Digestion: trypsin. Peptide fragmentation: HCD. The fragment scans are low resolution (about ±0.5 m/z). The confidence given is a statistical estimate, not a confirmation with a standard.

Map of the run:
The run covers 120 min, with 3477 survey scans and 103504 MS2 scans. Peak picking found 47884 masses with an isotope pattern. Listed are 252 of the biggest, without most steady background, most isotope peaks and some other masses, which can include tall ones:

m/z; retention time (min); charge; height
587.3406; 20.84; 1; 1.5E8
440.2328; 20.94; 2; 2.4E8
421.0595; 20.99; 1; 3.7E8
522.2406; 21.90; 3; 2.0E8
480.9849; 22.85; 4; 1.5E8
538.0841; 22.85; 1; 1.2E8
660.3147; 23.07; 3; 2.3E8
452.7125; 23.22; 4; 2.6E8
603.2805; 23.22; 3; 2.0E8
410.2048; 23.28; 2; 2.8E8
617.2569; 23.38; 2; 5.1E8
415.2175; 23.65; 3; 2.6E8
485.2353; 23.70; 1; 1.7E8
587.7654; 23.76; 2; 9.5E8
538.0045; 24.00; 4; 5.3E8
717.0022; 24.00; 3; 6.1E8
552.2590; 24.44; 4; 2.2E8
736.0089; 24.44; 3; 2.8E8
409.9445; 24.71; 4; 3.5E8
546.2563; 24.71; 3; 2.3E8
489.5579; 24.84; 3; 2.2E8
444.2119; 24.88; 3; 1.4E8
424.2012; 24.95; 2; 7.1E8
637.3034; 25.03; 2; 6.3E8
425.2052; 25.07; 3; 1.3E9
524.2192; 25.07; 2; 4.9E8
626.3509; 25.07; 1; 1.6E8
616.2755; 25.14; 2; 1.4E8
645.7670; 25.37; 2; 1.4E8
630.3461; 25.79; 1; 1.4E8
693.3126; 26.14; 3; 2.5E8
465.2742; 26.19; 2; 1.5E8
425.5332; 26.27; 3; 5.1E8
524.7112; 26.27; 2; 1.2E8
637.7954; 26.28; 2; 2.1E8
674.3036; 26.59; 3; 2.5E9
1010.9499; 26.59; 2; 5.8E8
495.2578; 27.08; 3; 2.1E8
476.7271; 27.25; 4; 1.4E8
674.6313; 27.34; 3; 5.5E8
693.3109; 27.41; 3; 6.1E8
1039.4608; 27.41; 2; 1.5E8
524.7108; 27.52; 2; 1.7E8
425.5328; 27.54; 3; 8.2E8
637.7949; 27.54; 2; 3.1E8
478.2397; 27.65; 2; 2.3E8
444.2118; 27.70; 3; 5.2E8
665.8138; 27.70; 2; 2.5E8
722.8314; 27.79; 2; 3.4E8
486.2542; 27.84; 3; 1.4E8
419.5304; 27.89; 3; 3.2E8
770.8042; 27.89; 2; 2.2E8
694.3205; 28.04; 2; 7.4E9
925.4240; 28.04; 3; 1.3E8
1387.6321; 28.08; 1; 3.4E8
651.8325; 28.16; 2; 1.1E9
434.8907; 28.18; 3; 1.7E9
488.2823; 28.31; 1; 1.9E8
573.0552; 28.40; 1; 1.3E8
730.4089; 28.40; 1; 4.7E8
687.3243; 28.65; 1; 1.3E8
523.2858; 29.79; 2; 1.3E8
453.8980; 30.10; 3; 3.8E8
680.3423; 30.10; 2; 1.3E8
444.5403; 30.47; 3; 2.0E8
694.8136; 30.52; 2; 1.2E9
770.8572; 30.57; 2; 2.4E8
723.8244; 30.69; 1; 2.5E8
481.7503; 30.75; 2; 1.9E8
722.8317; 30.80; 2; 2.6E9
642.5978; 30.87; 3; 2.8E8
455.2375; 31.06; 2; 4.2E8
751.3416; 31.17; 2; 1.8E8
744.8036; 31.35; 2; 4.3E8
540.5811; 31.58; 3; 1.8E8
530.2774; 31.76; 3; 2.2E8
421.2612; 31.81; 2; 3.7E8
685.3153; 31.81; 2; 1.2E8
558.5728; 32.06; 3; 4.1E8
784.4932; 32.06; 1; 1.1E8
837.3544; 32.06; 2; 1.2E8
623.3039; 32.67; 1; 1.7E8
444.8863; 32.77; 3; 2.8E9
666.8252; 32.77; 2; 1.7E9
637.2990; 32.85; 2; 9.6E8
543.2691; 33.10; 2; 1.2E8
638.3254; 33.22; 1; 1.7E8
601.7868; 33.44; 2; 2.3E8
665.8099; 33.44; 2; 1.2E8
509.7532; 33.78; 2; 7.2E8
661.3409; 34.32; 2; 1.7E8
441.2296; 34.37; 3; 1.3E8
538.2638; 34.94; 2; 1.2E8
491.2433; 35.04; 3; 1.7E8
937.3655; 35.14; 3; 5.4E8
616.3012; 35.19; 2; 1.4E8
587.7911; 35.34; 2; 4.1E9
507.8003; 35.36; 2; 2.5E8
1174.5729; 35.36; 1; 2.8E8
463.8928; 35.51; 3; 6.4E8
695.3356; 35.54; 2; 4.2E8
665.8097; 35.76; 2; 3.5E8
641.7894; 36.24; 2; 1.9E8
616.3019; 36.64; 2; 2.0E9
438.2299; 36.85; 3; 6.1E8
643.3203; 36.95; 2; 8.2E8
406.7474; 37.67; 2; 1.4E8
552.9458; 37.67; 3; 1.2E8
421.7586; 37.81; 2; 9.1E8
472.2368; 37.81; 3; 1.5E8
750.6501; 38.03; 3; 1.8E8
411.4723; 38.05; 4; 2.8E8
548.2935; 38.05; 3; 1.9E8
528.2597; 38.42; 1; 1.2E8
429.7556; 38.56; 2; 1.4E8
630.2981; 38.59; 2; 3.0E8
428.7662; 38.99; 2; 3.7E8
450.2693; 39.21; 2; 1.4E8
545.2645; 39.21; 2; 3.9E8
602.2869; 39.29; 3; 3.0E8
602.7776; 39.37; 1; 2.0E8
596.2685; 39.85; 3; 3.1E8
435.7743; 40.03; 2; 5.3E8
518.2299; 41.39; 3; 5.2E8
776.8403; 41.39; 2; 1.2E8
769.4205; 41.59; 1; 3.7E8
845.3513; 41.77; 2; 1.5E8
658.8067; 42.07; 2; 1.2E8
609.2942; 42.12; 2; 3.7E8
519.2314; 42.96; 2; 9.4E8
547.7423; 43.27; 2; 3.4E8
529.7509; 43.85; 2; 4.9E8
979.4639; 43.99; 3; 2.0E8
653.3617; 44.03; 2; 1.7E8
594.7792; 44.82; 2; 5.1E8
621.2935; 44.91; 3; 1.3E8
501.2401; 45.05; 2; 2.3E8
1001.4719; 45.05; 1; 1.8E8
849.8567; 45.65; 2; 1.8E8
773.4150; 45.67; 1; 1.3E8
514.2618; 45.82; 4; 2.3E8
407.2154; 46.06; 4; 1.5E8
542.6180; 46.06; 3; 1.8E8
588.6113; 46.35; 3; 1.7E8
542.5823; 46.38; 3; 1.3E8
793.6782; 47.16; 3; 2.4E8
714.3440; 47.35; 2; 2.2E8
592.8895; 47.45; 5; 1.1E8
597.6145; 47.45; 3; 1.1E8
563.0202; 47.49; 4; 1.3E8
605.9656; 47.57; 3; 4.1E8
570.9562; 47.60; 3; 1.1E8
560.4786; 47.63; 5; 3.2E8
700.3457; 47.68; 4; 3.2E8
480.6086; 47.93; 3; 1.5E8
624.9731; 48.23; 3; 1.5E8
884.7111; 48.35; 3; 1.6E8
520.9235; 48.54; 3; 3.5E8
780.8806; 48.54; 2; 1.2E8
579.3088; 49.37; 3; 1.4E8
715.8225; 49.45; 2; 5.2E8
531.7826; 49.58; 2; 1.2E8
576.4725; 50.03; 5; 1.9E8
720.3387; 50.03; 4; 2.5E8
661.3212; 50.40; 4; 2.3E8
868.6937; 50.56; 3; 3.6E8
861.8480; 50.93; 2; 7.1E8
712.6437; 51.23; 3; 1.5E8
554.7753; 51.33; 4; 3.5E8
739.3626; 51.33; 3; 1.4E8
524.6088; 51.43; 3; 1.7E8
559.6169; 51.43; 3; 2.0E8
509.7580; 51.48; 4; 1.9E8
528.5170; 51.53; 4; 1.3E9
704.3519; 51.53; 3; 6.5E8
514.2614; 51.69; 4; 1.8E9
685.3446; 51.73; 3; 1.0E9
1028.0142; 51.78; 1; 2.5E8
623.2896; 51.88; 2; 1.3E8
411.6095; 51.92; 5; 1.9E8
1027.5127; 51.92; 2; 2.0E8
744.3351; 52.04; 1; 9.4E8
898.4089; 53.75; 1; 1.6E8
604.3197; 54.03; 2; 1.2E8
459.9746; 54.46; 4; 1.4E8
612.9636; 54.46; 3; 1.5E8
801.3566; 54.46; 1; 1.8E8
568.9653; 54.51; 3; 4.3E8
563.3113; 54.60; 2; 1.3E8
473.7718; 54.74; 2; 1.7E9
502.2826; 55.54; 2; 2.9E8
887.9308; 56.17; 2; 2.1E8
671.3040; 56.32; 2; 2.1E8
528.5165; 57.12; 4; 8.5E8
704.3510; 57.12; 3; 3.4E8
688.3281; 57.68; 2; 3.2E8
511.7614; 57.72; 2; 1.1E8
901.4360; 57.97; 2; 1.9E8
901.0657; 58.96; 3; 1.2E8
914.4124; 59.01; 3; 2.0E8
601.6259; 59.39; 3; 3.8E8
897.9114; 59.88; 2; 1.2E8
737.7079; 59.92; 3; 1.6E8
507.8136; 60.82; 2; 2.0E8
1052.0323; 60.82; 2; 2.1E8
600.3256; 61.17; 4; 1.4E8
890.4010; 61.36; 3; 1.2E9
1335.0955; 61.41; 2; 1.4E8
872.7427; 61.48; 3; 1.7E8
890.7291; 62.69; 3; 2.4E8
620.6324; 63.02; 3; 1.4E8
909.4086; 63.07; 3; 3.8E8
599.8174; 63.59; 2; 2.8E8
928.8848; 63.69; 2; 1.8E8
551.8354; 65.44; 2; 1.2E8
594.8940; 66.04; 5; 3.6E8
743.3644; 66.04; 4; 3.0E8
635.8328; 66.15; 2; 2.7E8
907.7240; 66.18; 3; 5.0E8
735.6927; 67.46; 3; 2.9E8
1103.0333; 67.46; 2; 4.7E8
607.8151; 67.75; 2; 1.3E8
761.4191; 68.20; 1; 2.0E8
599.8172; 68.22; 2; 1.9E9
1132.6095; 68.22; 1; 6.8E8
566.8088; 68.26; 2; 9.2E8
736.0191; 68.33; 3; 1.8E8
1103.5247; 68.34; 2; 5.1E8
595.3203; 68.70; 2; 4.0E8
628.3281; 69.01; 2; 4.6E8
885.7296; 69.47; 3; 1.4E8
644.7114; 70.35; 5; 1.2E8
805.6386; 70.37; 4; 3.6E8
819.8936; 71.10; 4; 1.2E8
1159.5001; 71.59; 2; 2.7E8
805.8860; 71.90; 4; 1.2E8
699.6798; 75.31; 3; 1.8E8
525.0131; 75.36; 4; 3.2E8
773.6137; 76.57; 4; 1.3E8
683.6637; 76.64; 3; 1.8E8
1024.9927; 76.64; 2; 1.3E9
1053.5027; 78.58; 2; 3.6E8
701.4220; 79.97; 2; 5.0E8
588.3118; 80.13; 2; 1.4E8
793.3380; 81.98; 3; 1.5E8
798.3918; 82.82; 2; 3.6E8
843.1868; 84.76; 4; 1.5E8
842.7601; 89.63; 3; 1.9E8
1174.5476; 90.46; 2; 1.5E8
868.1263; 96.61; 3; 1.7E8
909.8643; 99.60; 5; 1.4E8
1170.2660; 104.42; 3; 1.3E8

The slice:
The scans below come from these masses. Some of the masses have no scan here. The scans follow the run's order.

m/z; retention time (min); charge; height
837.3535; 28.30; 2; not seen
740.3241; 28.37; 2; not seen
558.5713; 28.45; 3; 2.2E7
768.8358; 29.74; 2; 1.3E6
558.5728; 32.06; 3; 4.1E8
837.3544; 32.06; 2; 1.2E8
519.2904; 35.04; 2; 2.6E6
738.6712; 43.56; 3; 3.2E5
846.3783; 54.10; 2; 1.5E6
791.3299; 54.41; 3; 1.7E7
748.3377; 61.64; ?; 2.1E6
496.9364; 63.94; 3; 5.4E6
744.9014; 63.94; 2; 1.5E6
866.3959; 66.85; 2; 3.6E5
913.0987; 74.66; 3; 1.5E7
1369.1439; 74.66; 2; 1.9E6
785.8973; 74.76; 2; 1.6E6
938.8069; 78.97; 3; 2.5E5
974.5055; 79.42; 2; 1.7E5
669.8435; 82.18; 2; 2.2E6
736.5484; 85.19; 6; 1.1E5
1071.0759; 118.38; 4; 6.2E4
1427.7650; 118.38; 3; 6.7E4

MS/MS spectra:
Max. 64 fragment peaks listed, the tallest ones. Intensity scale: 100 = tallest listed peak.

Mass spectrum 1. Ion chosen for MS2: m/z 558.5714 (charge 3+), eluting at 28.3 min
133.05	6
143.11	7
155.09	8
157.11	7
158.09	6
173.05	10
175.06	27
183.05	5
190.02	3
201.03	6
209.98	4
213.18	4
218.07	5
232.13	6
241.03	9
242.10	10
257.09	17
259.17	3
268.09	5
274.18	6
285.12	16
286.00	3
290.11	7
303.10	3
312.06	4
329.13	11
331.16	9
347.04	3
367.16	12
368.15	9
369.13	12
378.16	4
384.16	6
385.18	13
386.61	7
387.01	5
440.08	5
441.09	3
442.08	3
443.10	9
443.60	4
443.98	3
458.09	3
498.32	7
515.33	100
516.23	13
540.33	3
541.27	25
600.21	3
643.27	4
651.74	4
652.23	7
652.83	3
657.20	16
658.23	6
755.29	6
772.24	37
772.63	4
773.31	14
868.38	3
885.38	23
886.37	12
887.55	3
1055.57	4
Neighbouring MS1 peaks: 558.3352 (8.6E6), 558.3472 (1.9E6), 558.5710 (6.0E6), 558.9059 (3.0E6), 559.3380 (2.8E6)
Peak annotations:
* 175.06 = y1
* 232.13 = y2
* 369.13 = y3
* 600.21 = y5
* 657.20 = y6
* 329.13 = y6^2+
* 772.24 = y7
* 885.38 = y8
* 1055.57 = y10
* 515.33 = y14^3+
* 201.03 = b2
* 183.05 = b2-H2O
* 312.06 = b3-H2O
* 173.05 = a2
* 886.37 = y8 isotope
Sequence: EAEEC[Carbamidomethyl]GILDGC[Carbamidomethyl]AHGR, near certain

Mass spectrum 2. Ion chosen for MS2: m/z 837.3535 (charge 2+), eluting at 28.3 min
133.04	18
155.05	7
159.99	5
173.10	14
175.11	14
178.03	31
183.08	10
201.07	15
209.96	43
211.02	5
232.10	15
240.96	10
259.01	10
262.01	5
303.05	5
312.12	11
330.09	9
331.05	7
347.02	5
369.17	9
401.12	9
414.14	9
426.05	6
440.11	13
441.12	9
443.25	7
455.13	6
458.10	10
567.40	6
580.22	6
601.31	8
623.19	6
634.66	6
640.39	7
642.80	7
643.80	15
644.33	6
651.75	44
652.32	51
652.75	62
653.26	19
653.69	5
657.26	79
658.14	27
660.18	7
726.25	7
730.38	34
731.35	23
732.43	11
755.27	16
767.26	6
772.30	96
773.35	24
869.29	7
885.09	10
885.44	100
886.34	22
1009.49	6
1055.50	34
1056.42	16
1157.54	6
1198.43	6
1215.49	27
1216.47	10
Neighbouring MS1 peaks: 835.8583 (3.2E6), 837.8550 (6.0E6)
The same neutral mass as scan 1, at another charge and at about the same time. The peaks in common include that scan's b2, y1, y2, y3, y6, y7, y8 and y10.
Peak annotations:
* 175.11 = y1
* 232.10 = y2
* 369.17 = y3
* 440.11 = y4
* 657.26 = y6
* 772.30 = y7
* 885.44 = y8
* 443.25 = y8^2+
* 1055.50 = y10
* 1215.49 = y11
* 201.07 = b2
* 330.09 = b3
* 640.39 = y6-NH3
* 755.27 = y7-NH3
* 1198.43 = y11-NH3
* 183.08 = b2-H2O
* 312.12 = b3-H2O
* 601.31 = b5-H2O
* 173.10 = a2
* 773.35 = y7 isotope
* 886.34 = y8 isotope
Sequence: EAEEC[Carbamidomethyl]GILDGC[Carbamidomethyl]AHGR, near certain

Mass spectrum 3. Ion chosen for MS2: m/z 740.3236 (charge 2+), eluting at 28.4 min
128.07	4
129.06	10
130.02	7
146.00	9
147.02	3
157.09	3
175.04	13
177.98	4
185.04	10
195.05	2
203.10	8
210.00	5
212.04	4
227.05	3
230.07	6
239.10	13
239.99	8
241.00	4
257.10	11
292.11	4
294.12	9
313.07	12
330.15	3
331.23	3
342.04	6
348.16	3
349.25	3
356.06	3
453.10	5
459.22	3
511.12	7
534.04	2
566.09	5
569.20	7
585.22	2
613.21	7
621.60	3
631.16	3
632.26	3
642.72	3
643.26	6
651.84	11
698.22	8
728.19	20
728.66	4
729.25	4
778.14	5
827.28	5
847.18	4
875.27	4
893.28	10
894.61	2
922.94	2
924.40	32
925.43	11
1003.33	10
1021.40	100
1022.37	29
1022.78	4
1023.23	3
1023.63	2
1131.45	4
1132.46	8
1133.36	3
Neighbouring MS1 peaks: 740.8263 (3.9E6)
Peak annotations:
* 294.12 = y2
* 569.20 = y4
* 698.22 = y5
* 827.28 = y6
* 924.40 = y7
* 1021.40 = y8
* 203.10 = b2
* 459.22 = b4
* 129.06 = y1-H2O
* 1003.33 = y8-H2O
* 1131.45 = y9-H2O
* 1132.46 = y9-NH3
* 185.04 = b2-H2O
* 313.07 = b3-H2O
* 893.28 = b8-H2O
* 175.04 = a2
* 925.43 = y7 isotope
* 1022.37 = y8 isotope
* 1133.36 = y9-NH3 isotope
Sequence: TTQQPPEEC[Carbamidomethyl]DFK, near certain

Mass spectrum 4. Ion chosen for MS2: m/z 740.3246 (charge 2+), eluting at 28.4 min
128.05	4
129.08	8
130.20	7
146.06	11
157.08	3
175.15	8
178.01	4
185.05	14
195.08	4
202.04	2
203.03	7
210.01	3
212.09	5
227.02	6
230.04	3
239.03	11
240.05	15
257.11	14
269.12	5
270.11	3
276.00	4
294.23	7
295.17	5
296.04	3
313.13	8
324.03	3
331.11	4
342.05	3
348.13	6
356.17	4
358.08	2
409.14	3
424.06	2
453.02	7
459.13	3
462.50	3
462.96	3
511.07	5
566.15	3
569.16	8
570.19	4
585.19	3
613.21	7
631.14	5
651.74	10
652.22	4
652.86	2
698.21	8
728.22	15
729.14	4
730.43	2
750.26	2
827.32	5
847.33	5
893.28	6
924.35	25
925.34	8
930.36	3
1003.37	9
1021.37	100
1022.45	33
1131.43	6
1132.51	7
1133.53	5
Same precursor as scan 3 and at about the same time. Recurring here: that scan's b2, b4, y2, y4, y5, y6, y7 and y8.
Peak annotations:
* 294.23 = y2
* 409.14 = y3
* 569.16 = y4
* 698.21 = y5
* 827.32 = y6
* 924.35 = y7
* 1021.37 = y8
* 203.03 = b2
* 331.11 = b3
* 459.13 = b4
* 129.08 = y1-H2O
* 1003.37 = y8-H2O
* 1131.43 = y9-H2O
* 1132.51 = y9-NH3
* 185.05 = b2-H2O
* 313.13 = b3-H2O
* 893.28 = b8-H2O
* 175.15 = a2
* 570.19 = y4 isotope
* 925.34 = y7 isotope
* 1022.45 = y8 isotope
* 1133.53 = y9-NH3 isotope
Sequence: TTQQPPEEC[Carbamidomethyl]DFK, near certain

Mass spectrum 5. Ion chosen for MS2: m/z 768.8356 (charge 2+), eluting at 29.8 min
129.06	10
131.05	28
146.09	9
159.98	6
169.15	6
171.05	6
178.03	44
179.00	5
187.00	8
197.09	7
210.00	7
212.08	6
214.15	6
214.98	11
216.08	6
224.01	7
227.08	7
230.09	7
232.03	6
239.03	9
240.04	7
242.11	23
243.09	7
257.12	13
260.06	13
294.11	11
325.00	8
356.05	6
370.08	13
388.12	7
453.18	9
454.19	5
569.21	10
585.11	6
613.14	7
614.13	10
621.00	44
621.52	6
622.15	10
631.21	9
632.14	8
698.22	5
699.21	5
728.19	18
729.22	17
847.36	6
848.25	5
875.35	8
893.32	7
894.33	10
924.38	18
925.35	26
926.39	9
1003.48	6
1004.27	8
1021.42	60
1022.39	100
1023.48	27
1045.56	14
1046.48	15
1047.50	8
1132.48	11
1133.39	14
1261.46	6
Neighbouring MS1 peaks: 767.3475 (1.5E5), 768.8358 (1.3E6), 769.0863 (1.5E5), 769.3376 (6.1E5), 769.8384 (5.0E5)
Relative to scan 4, this peptide measures about 57.02 Da heavier. The peaks in common include that scan's y2, y4, y5, y7 and y8. Moved by the same mass: scan 4's b2 to 260.06, b3 to 388.12.
Peak annotations:
* 294.11 = y2
* 569.21 = y4
* 698.22 = y5
* 924.38 = y7
* 1021.42 = y8
* 260.06 = b2
* 388.12 = b3
* 613.14 = b5
* 129.06 = y1-H2O
* 1003.48 = y8-H2O
* 1132.48 = y9-NH3
* 242.11 = b2-H2O
* 370.08 = b3-H2O
* 131.05 = a1
* 232.03 = a2
Sequence: [Carbamidomethyl]-TTQQPPEEC[Carbamidomethyl]DFK, likely

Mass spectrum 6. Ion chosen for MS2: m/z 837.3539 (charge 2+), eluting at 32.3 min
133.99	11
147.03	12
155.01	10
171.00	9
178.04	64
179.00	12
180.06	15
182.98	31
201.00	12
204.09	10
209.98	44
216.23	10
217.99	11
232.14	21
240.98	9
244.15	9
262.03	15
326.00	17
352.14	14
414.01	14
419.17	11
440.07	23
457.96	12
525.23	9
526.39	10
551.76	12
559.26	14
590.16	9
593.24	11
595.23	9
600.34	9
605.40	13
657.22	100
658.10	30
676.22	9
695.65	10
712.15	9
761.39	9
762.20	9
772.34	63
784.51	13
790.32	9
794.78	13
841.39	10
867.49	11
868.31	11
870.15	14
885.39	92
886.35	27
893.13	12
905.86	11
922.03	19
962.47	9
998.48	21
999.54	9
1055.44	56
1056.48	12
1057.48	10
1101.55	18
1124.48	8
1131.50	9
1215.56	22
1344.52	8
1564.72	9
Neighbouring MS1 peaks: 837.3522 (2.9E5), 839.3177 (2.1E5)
Same precursor as scan 2, but 4 min later. Recurring here: scan 2's b2, y2, y6, y7, y8, y10 and y11.
Peak annotations:
* 232.14 = y2
* 600.34 = y5
* 657.22 = y6
* 772.34 = y7
* 885.39 = y8
* 998.48 = y9
* 1055.44 = y10
* 1215.56 = y11
* 1344.52 = y12
* 201.00 = b2
* 676.22 = b6
* 352.14 = y3-NH3
* 182.98 = b2-H2O
* 658.10 = y6 isotope
* 886.35 = y8 isotope
* 999.54 = y9 isotope
* 1056.48 = y10 isotope
Sequence: EAEEC[Carbamidomethyl]GILDGC[Carbamidomethyl]AHGR, near certain

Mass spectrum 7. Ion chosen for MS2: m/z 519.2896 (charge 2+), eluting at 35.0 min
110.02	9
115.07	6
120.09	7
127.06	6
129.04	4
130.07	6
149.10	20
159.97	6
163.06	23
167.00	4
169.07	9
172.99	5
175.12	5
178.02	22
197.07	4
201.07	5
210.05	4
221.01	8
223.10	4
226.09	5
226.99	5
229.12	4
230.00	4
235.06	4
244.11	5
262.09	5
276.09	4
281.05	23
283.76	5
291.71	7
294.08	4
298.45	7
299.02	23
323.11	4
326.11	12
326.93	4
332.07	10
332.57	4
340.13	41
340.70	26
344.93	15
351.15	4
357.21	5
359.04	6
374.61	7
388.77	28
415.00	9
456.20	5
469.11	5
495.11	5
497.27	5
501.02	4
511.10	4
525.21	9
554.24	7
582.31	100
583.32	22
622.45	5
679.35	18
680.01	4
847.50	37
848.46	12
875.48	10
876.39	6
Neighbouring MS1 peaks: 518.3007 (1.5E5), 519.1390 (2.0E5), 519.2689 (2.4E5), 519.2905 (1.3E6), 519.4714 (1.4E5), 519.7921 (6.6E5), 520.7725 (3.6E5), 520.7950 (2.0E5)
Peak annotations:
* 163.06 = y2
* 262.09 = y3
* 456.20 = y5
* 357.21 = b3
* 525.21 = b5
* 582.31 = b6
* 679.35 = b7
* 875.48 = b9
* 226.09 = b2-H2O
* 226.99 = b2-NH3
* 497.27 = a5
* 847.50 = a9
* 340.13 = b3-NH3 or b7^2+
* 583.32 = b6 isotope
* 876.39 = b9 isotope
Sequence: SRLPAGPPVSG, near certain

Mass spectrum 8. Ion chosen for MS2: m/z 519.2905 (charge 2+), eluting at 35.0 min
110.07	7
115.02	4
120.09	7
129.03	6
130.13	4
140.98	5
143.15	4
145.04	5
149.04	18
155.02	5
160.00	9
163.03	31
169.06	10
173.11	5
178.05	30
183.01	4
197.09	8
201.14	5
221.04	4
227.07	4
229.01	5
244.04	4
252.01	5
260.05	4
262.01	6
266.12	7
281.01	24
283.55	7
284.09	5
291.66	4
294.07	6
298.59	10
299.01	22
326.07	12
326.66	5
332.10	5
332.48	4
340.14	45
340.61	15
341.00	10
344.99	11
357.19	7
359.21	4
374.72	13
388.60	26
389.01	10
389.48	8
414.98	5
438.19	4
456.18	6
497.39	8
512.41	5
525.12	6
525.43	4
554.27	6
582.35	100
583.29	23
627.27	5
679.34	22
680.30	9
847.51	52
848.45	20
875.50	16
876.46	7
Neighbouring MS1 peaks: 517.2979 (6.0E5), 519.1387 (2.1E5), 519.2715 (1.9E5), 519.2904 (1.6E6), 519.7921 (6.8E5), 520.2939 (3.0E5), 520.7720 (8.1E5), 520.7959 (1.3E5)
The same precursor as scan 7 and at about the same time. Shared peaks include scan 7's b3, b5, b6, b7, b9, y2, y3 and y5.
Peak annotations:
* 163.03 = y2
* 262.01 = y3
* 359.21 = y4
* 456.18 = y5
* 357.19 = b3
* 525.43 = b5
* 582.35 = b6
* 679.34 = b7
* 875.50 = b9
* 145.04 = y2-H2O
* 227.07 = b2-NH3
* 847.51 = a9
* 340.14 = b3-NH3 or b7^2+
* 583.29 = b6 isotope
* 680.30 = b7 isotope
* 876.46 = b9 isotope
Sequence: SRLPAGPPVSG, near certain

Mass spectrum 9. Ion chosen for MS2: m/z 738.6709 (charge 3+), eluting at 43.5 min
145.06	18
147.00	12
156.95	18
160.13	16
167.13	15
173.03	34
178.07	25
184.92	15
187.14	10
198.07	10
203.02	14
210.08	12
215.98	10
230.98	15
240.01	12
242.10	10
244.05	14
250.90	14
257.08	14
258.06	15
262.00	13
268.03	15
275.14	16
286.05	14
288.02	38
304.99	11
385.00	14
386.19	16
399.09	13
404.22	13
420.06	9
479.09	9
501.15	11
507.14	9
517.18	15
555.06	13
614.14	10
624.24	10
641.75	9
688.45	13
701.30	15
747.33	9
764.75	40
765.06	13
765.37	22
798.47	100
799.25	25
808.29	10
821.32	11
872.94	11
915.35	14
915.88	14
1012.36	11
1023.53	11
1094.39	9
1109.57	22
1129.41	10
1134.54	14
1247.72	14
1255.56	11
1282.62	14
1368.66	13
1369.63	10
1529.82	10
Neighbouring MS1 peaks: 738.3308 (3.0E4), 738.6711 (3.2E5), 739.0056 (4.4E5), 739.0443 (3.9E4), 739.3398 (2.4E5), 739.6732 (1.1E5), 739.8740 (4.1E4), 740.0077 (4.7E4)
Peak annotations:
* 147.00 = y1
* 275.14 = y2
* 404.22 = y3
* 517.18 = y4
* 701.30 = y6
* 798.47 = y7
* 1109.57 = y10
* 1368.66 = y13
* 764.75 = y14^2+
* 821.32 = y15^2+
* 915.88 = y17^2+
* 173.03 = b2
* 288.02 = b3
* 385.00 = b4
* 386.19 = y3-H2O
* 145.06 = a2
* 1369.63 = y13 isotope
Sequence: N[Deamidated]GDPSTLC[Carbamidomethyl]SGDSSHPALLEQK, near certain

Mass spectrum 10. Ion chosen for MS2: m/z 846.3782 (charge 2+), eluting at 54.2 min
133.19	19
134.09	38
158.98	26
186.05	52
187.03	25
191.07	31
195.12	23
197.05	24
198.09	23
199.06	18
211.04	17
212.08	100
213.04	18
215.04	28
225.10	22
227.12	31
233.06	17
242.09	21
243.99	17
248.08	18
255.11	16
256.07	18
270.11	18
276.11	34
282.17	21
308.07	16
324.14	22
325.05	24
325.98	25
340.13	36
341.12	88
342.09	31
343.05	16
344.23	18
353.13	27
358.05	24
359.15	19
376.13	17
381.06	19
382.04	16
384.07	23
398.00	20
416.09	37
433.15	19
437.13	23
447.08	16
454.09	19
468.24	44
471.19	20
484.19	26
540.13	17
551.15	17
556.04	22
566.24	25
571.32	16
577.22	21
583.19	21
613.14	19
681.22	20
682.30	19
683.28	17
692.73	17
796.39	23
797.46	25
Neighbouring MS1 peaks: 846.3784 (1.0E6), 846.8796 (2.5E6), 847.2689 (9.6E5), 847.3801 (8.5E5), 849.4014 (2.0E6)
Peak annotations:
* 134.09 = y1
* 191.07 = y2
* 248.08 = y3
* 376.13 = y4
* 433.15 = y5
* 212.08 = b2
* 341.12 = b3
* 454.09 = b4
* 681.22 = b6
* 796.39 = b7
* 195.12 = b2-NH3
* 324.14 = b3-NH3
* 437.13 = b4-NH3
Sequence: NPELQVDFGTGTGQGGD, near certain

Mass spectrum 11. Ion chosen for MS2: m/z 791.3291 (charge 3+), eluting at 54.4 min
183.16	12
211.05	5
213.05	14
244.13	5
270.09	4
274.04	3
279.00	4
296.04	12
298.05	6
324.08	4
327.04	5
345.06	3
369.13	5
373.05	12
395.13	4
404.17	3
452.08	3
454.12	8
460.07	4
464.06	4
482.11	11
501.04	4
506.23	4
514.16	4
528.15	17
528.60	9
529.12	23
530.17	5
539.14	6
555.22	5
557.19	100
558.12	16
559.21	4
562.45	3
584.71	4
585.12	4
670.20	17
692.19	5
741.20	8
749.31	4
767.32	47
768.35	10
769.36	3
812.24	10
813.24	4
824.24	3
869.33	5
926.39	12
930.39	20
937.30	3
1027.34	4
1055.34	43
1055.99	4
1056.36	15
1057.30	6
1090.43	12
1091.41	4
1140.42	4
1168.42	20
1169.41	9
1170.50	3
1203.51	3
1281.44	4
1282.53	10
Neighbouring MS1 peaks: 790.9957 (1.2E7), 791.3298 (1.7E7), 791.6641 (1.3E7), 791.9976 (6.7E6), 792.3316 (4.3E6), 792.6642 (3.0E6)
Peak annotations:
* 213.05 = y2
* 373.05 = y3
* 768.35 = y7
* 767.32 = y20^3+
* 369.13 = b3
* 529.12 = b4
* 741.20 = b6
* 812.24 = b7
* 869.33 = b8
* 926.39 = b9
* 1055.34 = b10
* 528.15 = b10^2+
* 1168.42 = b11
* 584.71 = b11^2+
* 1281.44 = b12
* 530.17 = b4 isotope
* 769.36 = y7 isotope
* 813.24 = b7 isotope
* 1169.41 = b11 isotope
Sequence: AC[Carbamidomethyl]HC[Carbamidomethyl]PDAGGELIC[Carbamidomethyl]YQLPGC[Carbamidomethyl]HG, near certain

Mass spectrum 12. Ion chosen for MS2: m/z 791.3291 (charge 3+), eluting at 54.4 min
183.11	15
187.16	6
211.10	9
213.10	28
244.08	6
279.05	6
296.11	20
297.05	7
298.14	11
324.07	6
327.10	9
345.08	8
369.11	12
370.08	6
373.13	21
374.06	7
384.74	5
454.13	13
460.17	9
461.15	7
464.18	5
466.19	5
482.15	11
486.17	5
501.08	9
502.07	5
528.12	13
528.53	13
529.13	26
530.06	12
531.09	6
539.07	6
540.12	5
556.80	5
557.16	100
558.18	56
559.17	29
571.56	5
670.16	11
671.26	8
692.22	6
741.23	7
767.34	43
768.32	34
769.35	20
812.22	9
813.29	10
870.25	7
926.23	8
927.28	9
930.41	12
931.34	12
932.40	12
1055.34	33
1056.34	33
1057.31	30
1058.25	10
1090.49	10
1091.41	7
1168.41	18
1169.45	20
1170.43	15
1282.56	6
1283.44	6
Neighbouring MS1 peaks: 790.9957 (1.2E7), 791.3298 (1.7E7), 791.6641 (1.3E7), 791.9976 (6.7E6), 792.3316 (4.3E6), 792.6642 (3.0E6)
Same precursor as scan 11 and at about the same time. Recurring here: scan 11's b7, b9, b10, b10^2+, b11, y2, y3 and y7.
Peak annotations:
* 213.10 = y2
* 373.13 = y3
* 187.16 = y3^2+
* 768.32 = y7
* 384.74 = y7^2+
* 931.34 = y8
* 466.19 = y8^2+
* 369.11 = b3
* 529.13 = b4
* 741.23 = b6
* 812.22 = b7
* 926.23 = b9
* 1055.34 = b10
* 528.53 = b10^2+
* 1168.41 = b11
* 374.06 = y3 isotope
* 530.06 = b4 isotope
* 769.35 = y7 isotope
Sequence: AC[Carbamidomethyl]HC[Carbamidomethyl]PDAGGELIC[Carbamidomethyl]YQLPGC[Carbamidomethyl]HG, near certain

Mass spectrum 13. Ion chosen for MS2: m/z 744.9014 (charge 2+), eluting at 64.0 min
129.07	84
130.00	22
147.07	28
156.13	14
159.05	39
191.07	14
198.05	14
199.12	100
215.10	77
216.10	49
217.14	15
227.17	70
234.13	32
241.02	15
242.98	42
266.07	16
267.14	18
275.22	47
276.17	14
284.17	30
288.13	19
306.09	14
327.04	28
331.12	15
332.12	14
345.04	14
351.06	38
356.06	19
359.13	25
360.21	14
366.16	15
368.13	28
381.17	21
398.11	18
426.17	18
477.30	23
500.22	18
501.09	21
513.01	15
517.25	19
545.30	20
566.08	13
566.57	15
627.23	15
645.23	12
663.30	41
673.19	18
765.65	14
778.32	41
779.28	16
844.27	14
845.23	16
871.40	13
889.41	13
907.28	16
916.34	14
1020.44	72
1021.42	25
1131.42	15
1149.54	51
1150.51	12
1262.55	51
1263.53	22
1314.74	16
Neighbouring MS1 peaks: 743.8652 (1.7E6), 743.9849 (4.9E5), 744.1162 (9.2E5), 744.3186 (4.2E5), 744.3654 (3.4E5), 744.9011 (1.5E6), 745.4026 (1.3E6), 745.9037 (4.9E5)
Peak annotations:
* 147.07 = y1
* 275.22 = y2
* 477.30 = y4
* 663.30 = y5
* 778.32 = y6
* 907.28 = y7
* 1020.44 = y8
* 1149.54 = y9
* 1262.55 = y10
* 227.17 = b2
* 129.07 = y1-H2O
* 889.41 = y7-H2O
* 199.12 = a2
* 159.05 = immonium W
* 779.28 = y6 isotope
* 1021.42 = y8 isotope
* 1150.51 = y9 isotope
* 1263.53 = y10 isotope
Sequence: LLIELEDWSDKK, near certain

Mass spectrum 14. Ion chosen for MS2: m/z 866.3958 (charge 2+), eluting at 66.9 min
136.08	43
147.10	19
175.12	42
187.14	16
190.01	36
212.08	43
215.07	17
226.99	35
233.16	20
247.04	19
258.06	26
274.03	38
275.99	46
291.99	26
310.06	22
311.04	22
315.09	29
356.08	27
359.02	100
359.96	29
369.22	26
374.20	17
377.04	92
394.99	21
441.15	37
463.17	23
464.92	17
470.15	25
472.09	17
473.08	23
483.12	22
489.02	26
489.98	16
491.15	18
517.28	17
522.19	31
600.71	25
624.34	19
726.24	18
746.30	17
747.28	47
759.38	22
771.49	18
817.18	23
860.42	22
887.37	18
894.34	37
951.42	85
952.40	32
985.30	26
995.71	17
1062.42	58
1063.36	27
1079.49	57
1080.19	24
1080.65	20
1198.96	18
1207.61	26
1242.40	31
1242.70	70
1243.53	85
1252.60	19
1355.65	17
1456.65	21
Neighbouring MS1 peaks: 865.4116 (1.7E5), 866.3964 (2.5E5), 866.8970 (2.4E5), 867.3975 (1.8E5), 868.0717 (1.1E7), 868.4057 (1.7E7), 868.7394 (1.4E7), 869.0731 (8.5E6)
Peak annotations:
* 175.12 = y1
* 274.03 = y2
* 747.28 = y6
* 894.34 = y7
* 951.42 = y8
* 1079.49 = y9
* 1242.70 = y10
* 1355.65 = y11
* 1456.65 = y12
* 275.99 = b2
* 377.04 = b3
* 985.30 = b8
* 369.22 = y3-H2O
* 1062.42 = y9-NH3
* 258.06 = b2-H2O
* 359.02 = b3-H2O
* 472.09 = b4-H2O
* 473.08 = b4-NH3
* 136.08 = immonium Y
* 359.96 = b3-H2O isotope
* 952.40 = y8 isotope
* 1063.36 = y9-NH3 isotope
Sequence: C[Carbamidomethyl]DTIYQGFAEC[Carbamidomethyl]LVR, near certain

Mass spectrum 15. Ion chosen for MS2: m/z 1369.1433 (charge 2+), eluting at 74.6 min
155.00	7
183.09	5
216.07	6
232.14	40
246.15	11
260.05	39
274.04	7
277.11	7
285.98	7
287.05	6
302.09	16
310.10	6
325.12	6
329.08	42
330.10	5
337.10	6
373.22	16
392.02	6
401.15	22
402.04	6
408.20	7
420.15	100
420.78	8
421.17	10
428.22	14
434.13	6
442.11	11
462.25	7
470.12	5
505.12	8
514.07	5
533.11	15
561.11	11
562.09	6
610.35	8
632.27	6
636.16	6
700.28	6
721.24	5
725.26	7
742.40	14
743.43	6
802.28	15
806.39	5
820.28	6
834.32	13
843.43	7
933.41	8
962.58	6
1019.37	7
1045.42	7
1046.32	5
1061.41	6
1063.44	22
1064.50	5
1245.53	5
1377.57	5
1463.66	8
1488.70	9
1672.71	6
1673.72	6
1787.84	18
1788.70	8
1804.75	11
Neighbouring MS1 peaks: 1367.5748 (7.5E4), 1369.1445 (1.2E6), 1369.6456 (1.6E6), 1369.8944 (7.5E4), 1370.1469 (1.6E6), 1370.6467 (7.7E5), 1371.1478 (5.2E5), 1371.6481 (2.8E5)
Peak annotations:
* 246.15 = y2
* 742.40 = y7
* 843.43 = y8
* 1377.57 = y12
* 1804.75 = y16
* 260.05 = b2
* 420.15 = b3
* 533.11 = b4
* 834.32 = b7
* 933.41 = b8
* 401.15 = y4-NH3
* 725.26 = y7-NH3
* 1488.70 = y13-NH3
* 1787.84 = y16-NH3
* 232.14 = a2
* 392.02 = a3
* 505.12 = a4
* 806.39 = a7
* 743.43 = y7 isotope
* 1788.70 = y16-NH3 isotope
Sequence: C[Carbamidomethyl]VC[Carbamidomethyl]LPGFVPSDKPNYC[Carbamidomethyl]TPLNTALN, very likely

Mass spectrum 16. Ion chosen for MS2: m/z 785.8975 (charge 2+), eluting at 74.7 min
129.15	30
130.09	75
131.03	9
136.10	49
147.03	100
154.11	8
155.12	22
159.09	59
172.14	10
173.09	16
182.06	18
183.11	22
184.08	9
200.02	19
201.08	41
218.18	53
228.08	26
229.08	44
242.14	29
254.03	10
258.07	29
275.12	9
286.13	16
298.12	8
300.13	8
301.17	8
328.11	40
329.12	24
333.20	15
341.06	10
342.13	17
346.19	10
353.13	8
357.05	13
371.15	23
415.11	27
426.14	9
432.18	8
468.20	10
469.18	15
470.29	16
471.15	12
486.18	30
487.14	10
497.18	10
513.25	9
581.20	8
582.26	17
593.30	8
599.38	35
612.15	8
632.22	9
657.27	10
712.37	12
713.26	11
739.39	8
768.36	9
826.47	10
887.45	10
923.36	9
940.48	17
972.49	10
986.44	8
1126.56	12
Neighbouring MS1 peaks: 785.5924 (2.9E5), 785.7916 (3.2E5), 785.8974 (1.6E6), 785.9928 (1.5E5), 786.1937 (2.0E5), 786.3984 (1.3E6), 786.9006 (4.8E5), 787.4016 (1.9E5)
Peak annotations:
* 147.03 = y1
* 218.18 = y2
* 346.19 = y3
* 972.49 = y8
* 229.08 = b2
* 342.13 = b3
* 470.29 = b4
* 599.38 = b5
* 712.37 = b6
* 826.47 = b7
* 940.48 = b8
* 1126.56 = b9
* 129.15 = y1-H2O
* 200.02 = y2-H2O
* 328.11 = y3-H2O
* 581.20 = b5-H2O
* 582.26 = b5-NH3
* 923.36 = b8-NH3
* 201.08 = a2
* 159.09 = immonium W
Sequence: IDLQEINNWVQAQ, likely; or LDLQEINNWVQAQ, long shot
The I/L forms fit the peaks equally well.

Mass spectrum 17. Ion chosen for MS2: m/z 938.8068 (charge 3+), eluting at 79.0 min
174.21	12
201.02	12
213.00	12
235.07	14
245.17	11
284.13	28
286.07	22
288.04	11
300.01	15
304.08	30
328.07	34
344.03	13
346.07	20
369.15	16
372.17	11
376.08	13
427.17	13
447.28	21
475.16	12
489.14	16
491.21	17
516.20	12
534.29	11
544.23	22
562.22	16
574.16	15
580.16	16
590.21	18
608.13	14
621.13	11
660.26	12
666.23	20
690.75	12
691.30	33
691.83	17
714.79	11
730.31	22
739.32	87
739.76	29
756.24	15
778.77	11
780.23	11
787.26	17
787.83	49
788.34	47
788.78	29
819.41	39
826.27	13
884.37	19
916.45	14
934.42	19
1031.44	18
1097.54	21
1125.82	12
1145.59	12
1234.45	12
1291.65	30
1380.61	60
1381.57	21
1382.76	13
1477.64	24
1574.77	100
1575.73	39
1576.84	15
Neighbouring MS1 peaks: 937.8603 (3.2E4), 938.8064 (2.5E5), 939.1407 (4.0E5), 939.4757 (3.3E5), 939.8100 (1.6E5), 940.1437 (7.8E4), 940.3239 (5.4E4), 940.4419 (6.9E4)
Peak annotations:
* 284.13 = y2
* 544.23 = y4
* 691.30 = y5
* 346.07 = y5^2+
* 819.41 = y6
* 934.42 = y7
* 1380.61 = y11
* 690.75 = y11^2+
* 1477.64 = y12
* 739.32 = y12^2+
* 1574.77 = y13
* 787.83 = y13^2+
* 235.07 = b2
* 534.29 = b5
* 916.45 = y7-H2O
* 1031.44 = y8-H2O
* 778.77 = y13-H2O^2+
* 304.08 = b3-H2O
* 516.20 = b5-H2O
* 660.26 = b12-H2O^2+
* 730.31 = b7-H2O or y12-H2O^2+
* 1381.57 = y11 isotope
* 1575.73 = y13 isotope
Sequence: FSSLVVDETYVPPPFSDDKFIFHK, very likely

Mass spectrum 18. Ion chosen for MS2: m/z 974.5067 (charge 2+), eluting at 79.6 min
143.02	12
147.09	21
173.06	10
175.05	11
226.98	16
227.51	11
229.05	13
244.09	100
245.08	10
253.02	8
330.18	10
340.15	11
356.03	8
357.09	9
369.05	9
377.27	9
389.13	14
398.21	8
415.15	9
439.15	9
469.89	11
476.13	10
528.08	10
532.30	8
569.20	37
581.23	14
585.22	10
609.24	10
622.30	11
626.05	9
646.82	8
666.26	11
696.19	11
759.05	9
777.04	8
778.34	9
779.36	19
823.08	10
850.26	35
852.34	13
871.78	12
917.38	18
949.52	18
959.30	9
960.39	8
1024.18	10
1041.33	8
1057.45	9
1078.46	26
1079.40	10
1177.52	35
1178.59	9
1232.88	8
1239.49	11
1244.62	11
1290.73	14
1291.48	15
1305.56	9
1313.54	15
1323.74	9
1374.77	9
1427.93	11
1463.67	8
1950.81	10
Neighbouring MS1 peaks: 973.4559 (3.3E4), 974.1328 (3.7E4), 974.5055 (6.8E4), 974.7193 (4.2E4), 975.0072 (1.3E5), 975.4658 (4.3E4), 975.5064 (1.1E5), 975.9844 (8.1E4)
Peak annotations:
* 147.09 = y1
* 244.09 = y2
* 357.09 = y3
* 253.02 = b2
* 340.15 = b3
* 569.20 = b5
* 666.26 = b6
* 779.36 = b7
* 850.26 = b8
* 949.52 = b9
* 1078.46 = b10
* 1177.52 = b11
* 1290.73 = b12
* 1079.40 = b10 isotope
* 1178.59 = b11 isotope
Sequence: DHSTQPLAVEVITAELPQ, near certain

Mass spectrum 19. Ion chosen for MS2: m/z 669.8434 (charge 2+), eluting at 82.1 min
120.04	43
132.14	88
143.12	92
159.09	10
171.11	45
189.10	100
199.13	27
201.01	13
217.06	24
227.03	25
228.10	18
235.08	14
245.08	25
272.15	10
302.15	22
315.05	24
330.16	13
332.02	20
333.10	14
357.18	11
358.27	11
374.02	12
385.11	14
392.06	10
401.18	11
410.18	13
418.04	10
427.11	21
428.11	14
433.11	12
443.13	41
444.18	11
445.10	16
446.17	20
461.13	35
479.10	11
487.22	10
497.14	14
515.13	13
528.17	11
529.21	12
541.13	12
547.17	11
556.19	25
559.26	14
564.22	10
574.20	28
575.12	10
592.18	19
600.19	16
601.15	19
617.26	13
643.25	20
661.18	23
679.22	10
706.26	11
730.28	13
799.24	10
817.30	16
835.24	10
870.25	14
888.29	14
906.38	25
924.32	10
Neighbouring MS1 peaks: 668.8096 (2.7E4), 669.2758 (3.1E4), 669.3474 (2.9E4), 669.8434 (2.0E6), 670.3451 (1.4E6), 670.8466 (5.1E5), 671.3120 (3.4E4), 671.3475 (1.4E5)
Peak annotations:
* 132.14 = y1
* 189.10 = y2
* 302.15 = y3
* 245.08 = b2
* 392.06 = b3
* 479.10 = b4
* 592.18 = b5
* 679.22 = b6
* 924.32 = b9
* 171.11 = y2-H2O
* 227.03 = b2-H2O
* 374.02 = b3-H2O
* 461.13 = b4-H2O
* 574.20 = b5-H2O
* 835.24 = b8-H2O
* 906.38 = b9-H2O
* 217.06 = a2
* 564.22 = a5
* 120.04 = immonium F
* 575.12 = b5-H2O isotope
Sequence: EDFSLSSSALIGL, near certain

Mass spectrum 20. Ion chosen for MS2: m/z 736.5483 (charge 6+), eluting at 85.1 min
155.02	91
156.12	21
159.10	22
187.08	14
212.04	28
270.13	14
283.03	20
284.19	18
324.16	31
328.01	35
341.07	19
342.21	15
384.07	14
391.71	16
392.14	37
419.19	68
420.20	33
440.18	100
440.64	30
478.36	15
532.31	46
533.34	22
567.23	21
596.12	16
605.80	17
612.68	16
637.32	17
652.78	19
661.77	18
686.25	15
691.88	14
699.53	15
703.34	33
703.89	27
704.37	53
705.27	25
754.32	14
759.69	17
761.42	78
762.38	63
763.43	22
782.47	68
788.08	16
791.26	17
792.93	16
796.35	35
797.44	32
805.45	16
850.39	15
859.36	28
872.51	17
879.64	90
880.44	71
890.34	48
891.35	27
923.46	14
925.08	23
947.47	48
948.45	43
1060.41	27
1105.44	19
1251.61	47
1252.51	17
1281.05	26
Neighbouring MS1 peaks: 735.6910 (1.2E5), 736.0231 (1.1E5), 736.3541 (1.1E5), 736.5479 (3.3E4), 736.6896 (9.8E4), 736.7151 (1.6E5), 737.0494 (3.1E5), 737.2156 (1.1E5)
Peak annotations: none made
Sequence: no peptide assigned

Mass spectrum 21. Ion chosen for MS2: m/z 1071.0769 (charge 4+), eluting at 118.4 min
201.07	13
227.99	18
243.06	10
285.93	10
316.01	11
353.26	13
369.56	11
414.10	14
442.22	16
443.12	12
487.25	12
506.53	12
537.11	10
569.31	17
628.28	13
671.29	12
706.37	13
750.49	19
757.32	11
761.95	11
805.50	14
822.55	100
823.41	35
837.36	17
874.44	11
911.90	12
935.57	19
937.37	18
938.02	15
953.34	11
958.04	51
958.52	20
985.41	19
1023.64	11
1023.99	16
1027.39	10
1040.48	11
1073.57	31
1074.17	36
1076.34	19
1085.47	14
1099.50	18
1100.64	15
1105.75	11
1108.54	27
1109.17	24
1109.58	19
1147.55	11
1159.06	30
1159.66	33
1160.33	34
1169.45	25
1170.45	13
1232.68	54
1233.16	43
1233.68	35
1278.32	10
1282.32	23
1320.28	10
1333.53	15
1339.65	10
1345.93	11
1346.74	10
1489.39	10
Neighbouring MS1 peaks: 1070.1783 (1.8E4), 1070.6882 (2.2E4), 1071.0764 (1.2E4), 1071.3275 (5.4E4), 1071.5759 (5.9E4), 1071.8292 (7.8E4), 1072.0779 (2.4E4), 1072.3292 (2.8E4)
Peak annotations:
* 442.22 = y4
* 822.55 = y8
* 935.57 = y9
* 1105.75 = y11
* 958.04 = y18^2+
* 1073.57 = y20^2+
* 1108.54 = y21^2+
* 1159.66 = y22^2+
* 1232.68 = y23^2+
* 1282.32 = y24^2+
* 285.93 = b3
* 414.10 = b4
* 985.41 = b9
* 1169.45 = b11
* 805.50 = y8-NH3
* 823.41 = y8 isotope
* 1170.45 = b11 isotope
Sequence: VADQAELEEIAFDSSLVFTATEFRPAPLQAVLPGLLGPLR, very likely

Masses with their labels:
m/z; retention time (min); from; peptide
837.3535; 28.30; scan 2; EAEEC[Carbamidomethyl]GILDGC[Carbamidomethyl]AHGR
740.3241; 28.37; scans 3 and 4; TTQQPPEEC[Carbamidomethyl]DFK
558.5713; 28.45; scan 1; EAEEC[Carbamidomethyl]GILDGC[Carbamidomethyl]AHGR
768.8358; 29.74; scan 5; [Carbamidomethyl]-TTQQPPEEC[Carbamidomethyl]DFK (uncertain)
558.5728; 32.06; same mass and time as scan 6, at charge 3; EAEEC[Carbamidomethyl]GILDGC[Carbamidomethyl]AHGR
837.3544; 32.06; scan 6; EAEEC[Carbamidomethyl]GILDGC[Carbamidomethyl]AHGR
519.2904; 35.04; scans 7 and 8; SRLPAGPPVSG
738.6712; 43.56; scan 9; N[Deamidated]GDPSTLC[Carbamidomethyl]SGDSSHPALLEQK
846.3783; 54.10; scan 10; NPELQVDFGTGTGQGGD
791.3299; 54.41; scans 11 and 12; AC[Carbamidomethyl]HC[Carbamidomethyl]PDAGGELIC[Carbamidomethyl]YQLPGC[Carbamidomethyl]HG
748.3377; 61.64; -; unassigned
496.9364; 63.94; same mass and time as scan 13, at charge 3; LLIELEDWSDKK
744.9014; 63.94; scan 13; LLIELEDWSDKK
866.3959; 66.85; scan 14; C[Carbamidomethyl]DTIYQGFAEC[Carbamidomethyl]LVR
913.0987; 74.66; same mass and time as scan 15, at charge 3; C[Carbamidomethyl]VC[Carbamidomethyl]LPGFVPSDKPNYC[Carbamidomethyl]TPLNTALN
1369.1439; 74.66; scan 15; C[Carbamidomethyl]VC[Carbamidomethyl]LPGFVPSDKPNYC[Carbamidomethyl]TPLNTALN
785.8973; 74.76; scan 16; IDLQEINNWVQAQ (I or L uncertain)
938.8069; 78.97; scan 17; FSSLVVDETYVPPPFSDDKFIFHK
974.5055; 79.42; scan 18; DHSTQPLAVEVITAELPQ
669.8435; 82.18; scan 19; EDFSLSSSALIGL
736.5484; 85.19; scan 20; unassigned
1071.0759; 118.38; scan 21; VADQAELEEIAFDSSLVFTATEFRPAPLQAVLPGLLGPLR
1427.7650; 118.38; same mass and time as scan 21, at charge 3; VADQAELEEIAFDSSLVFTATEFRPAPLQAVLPGLLGPLR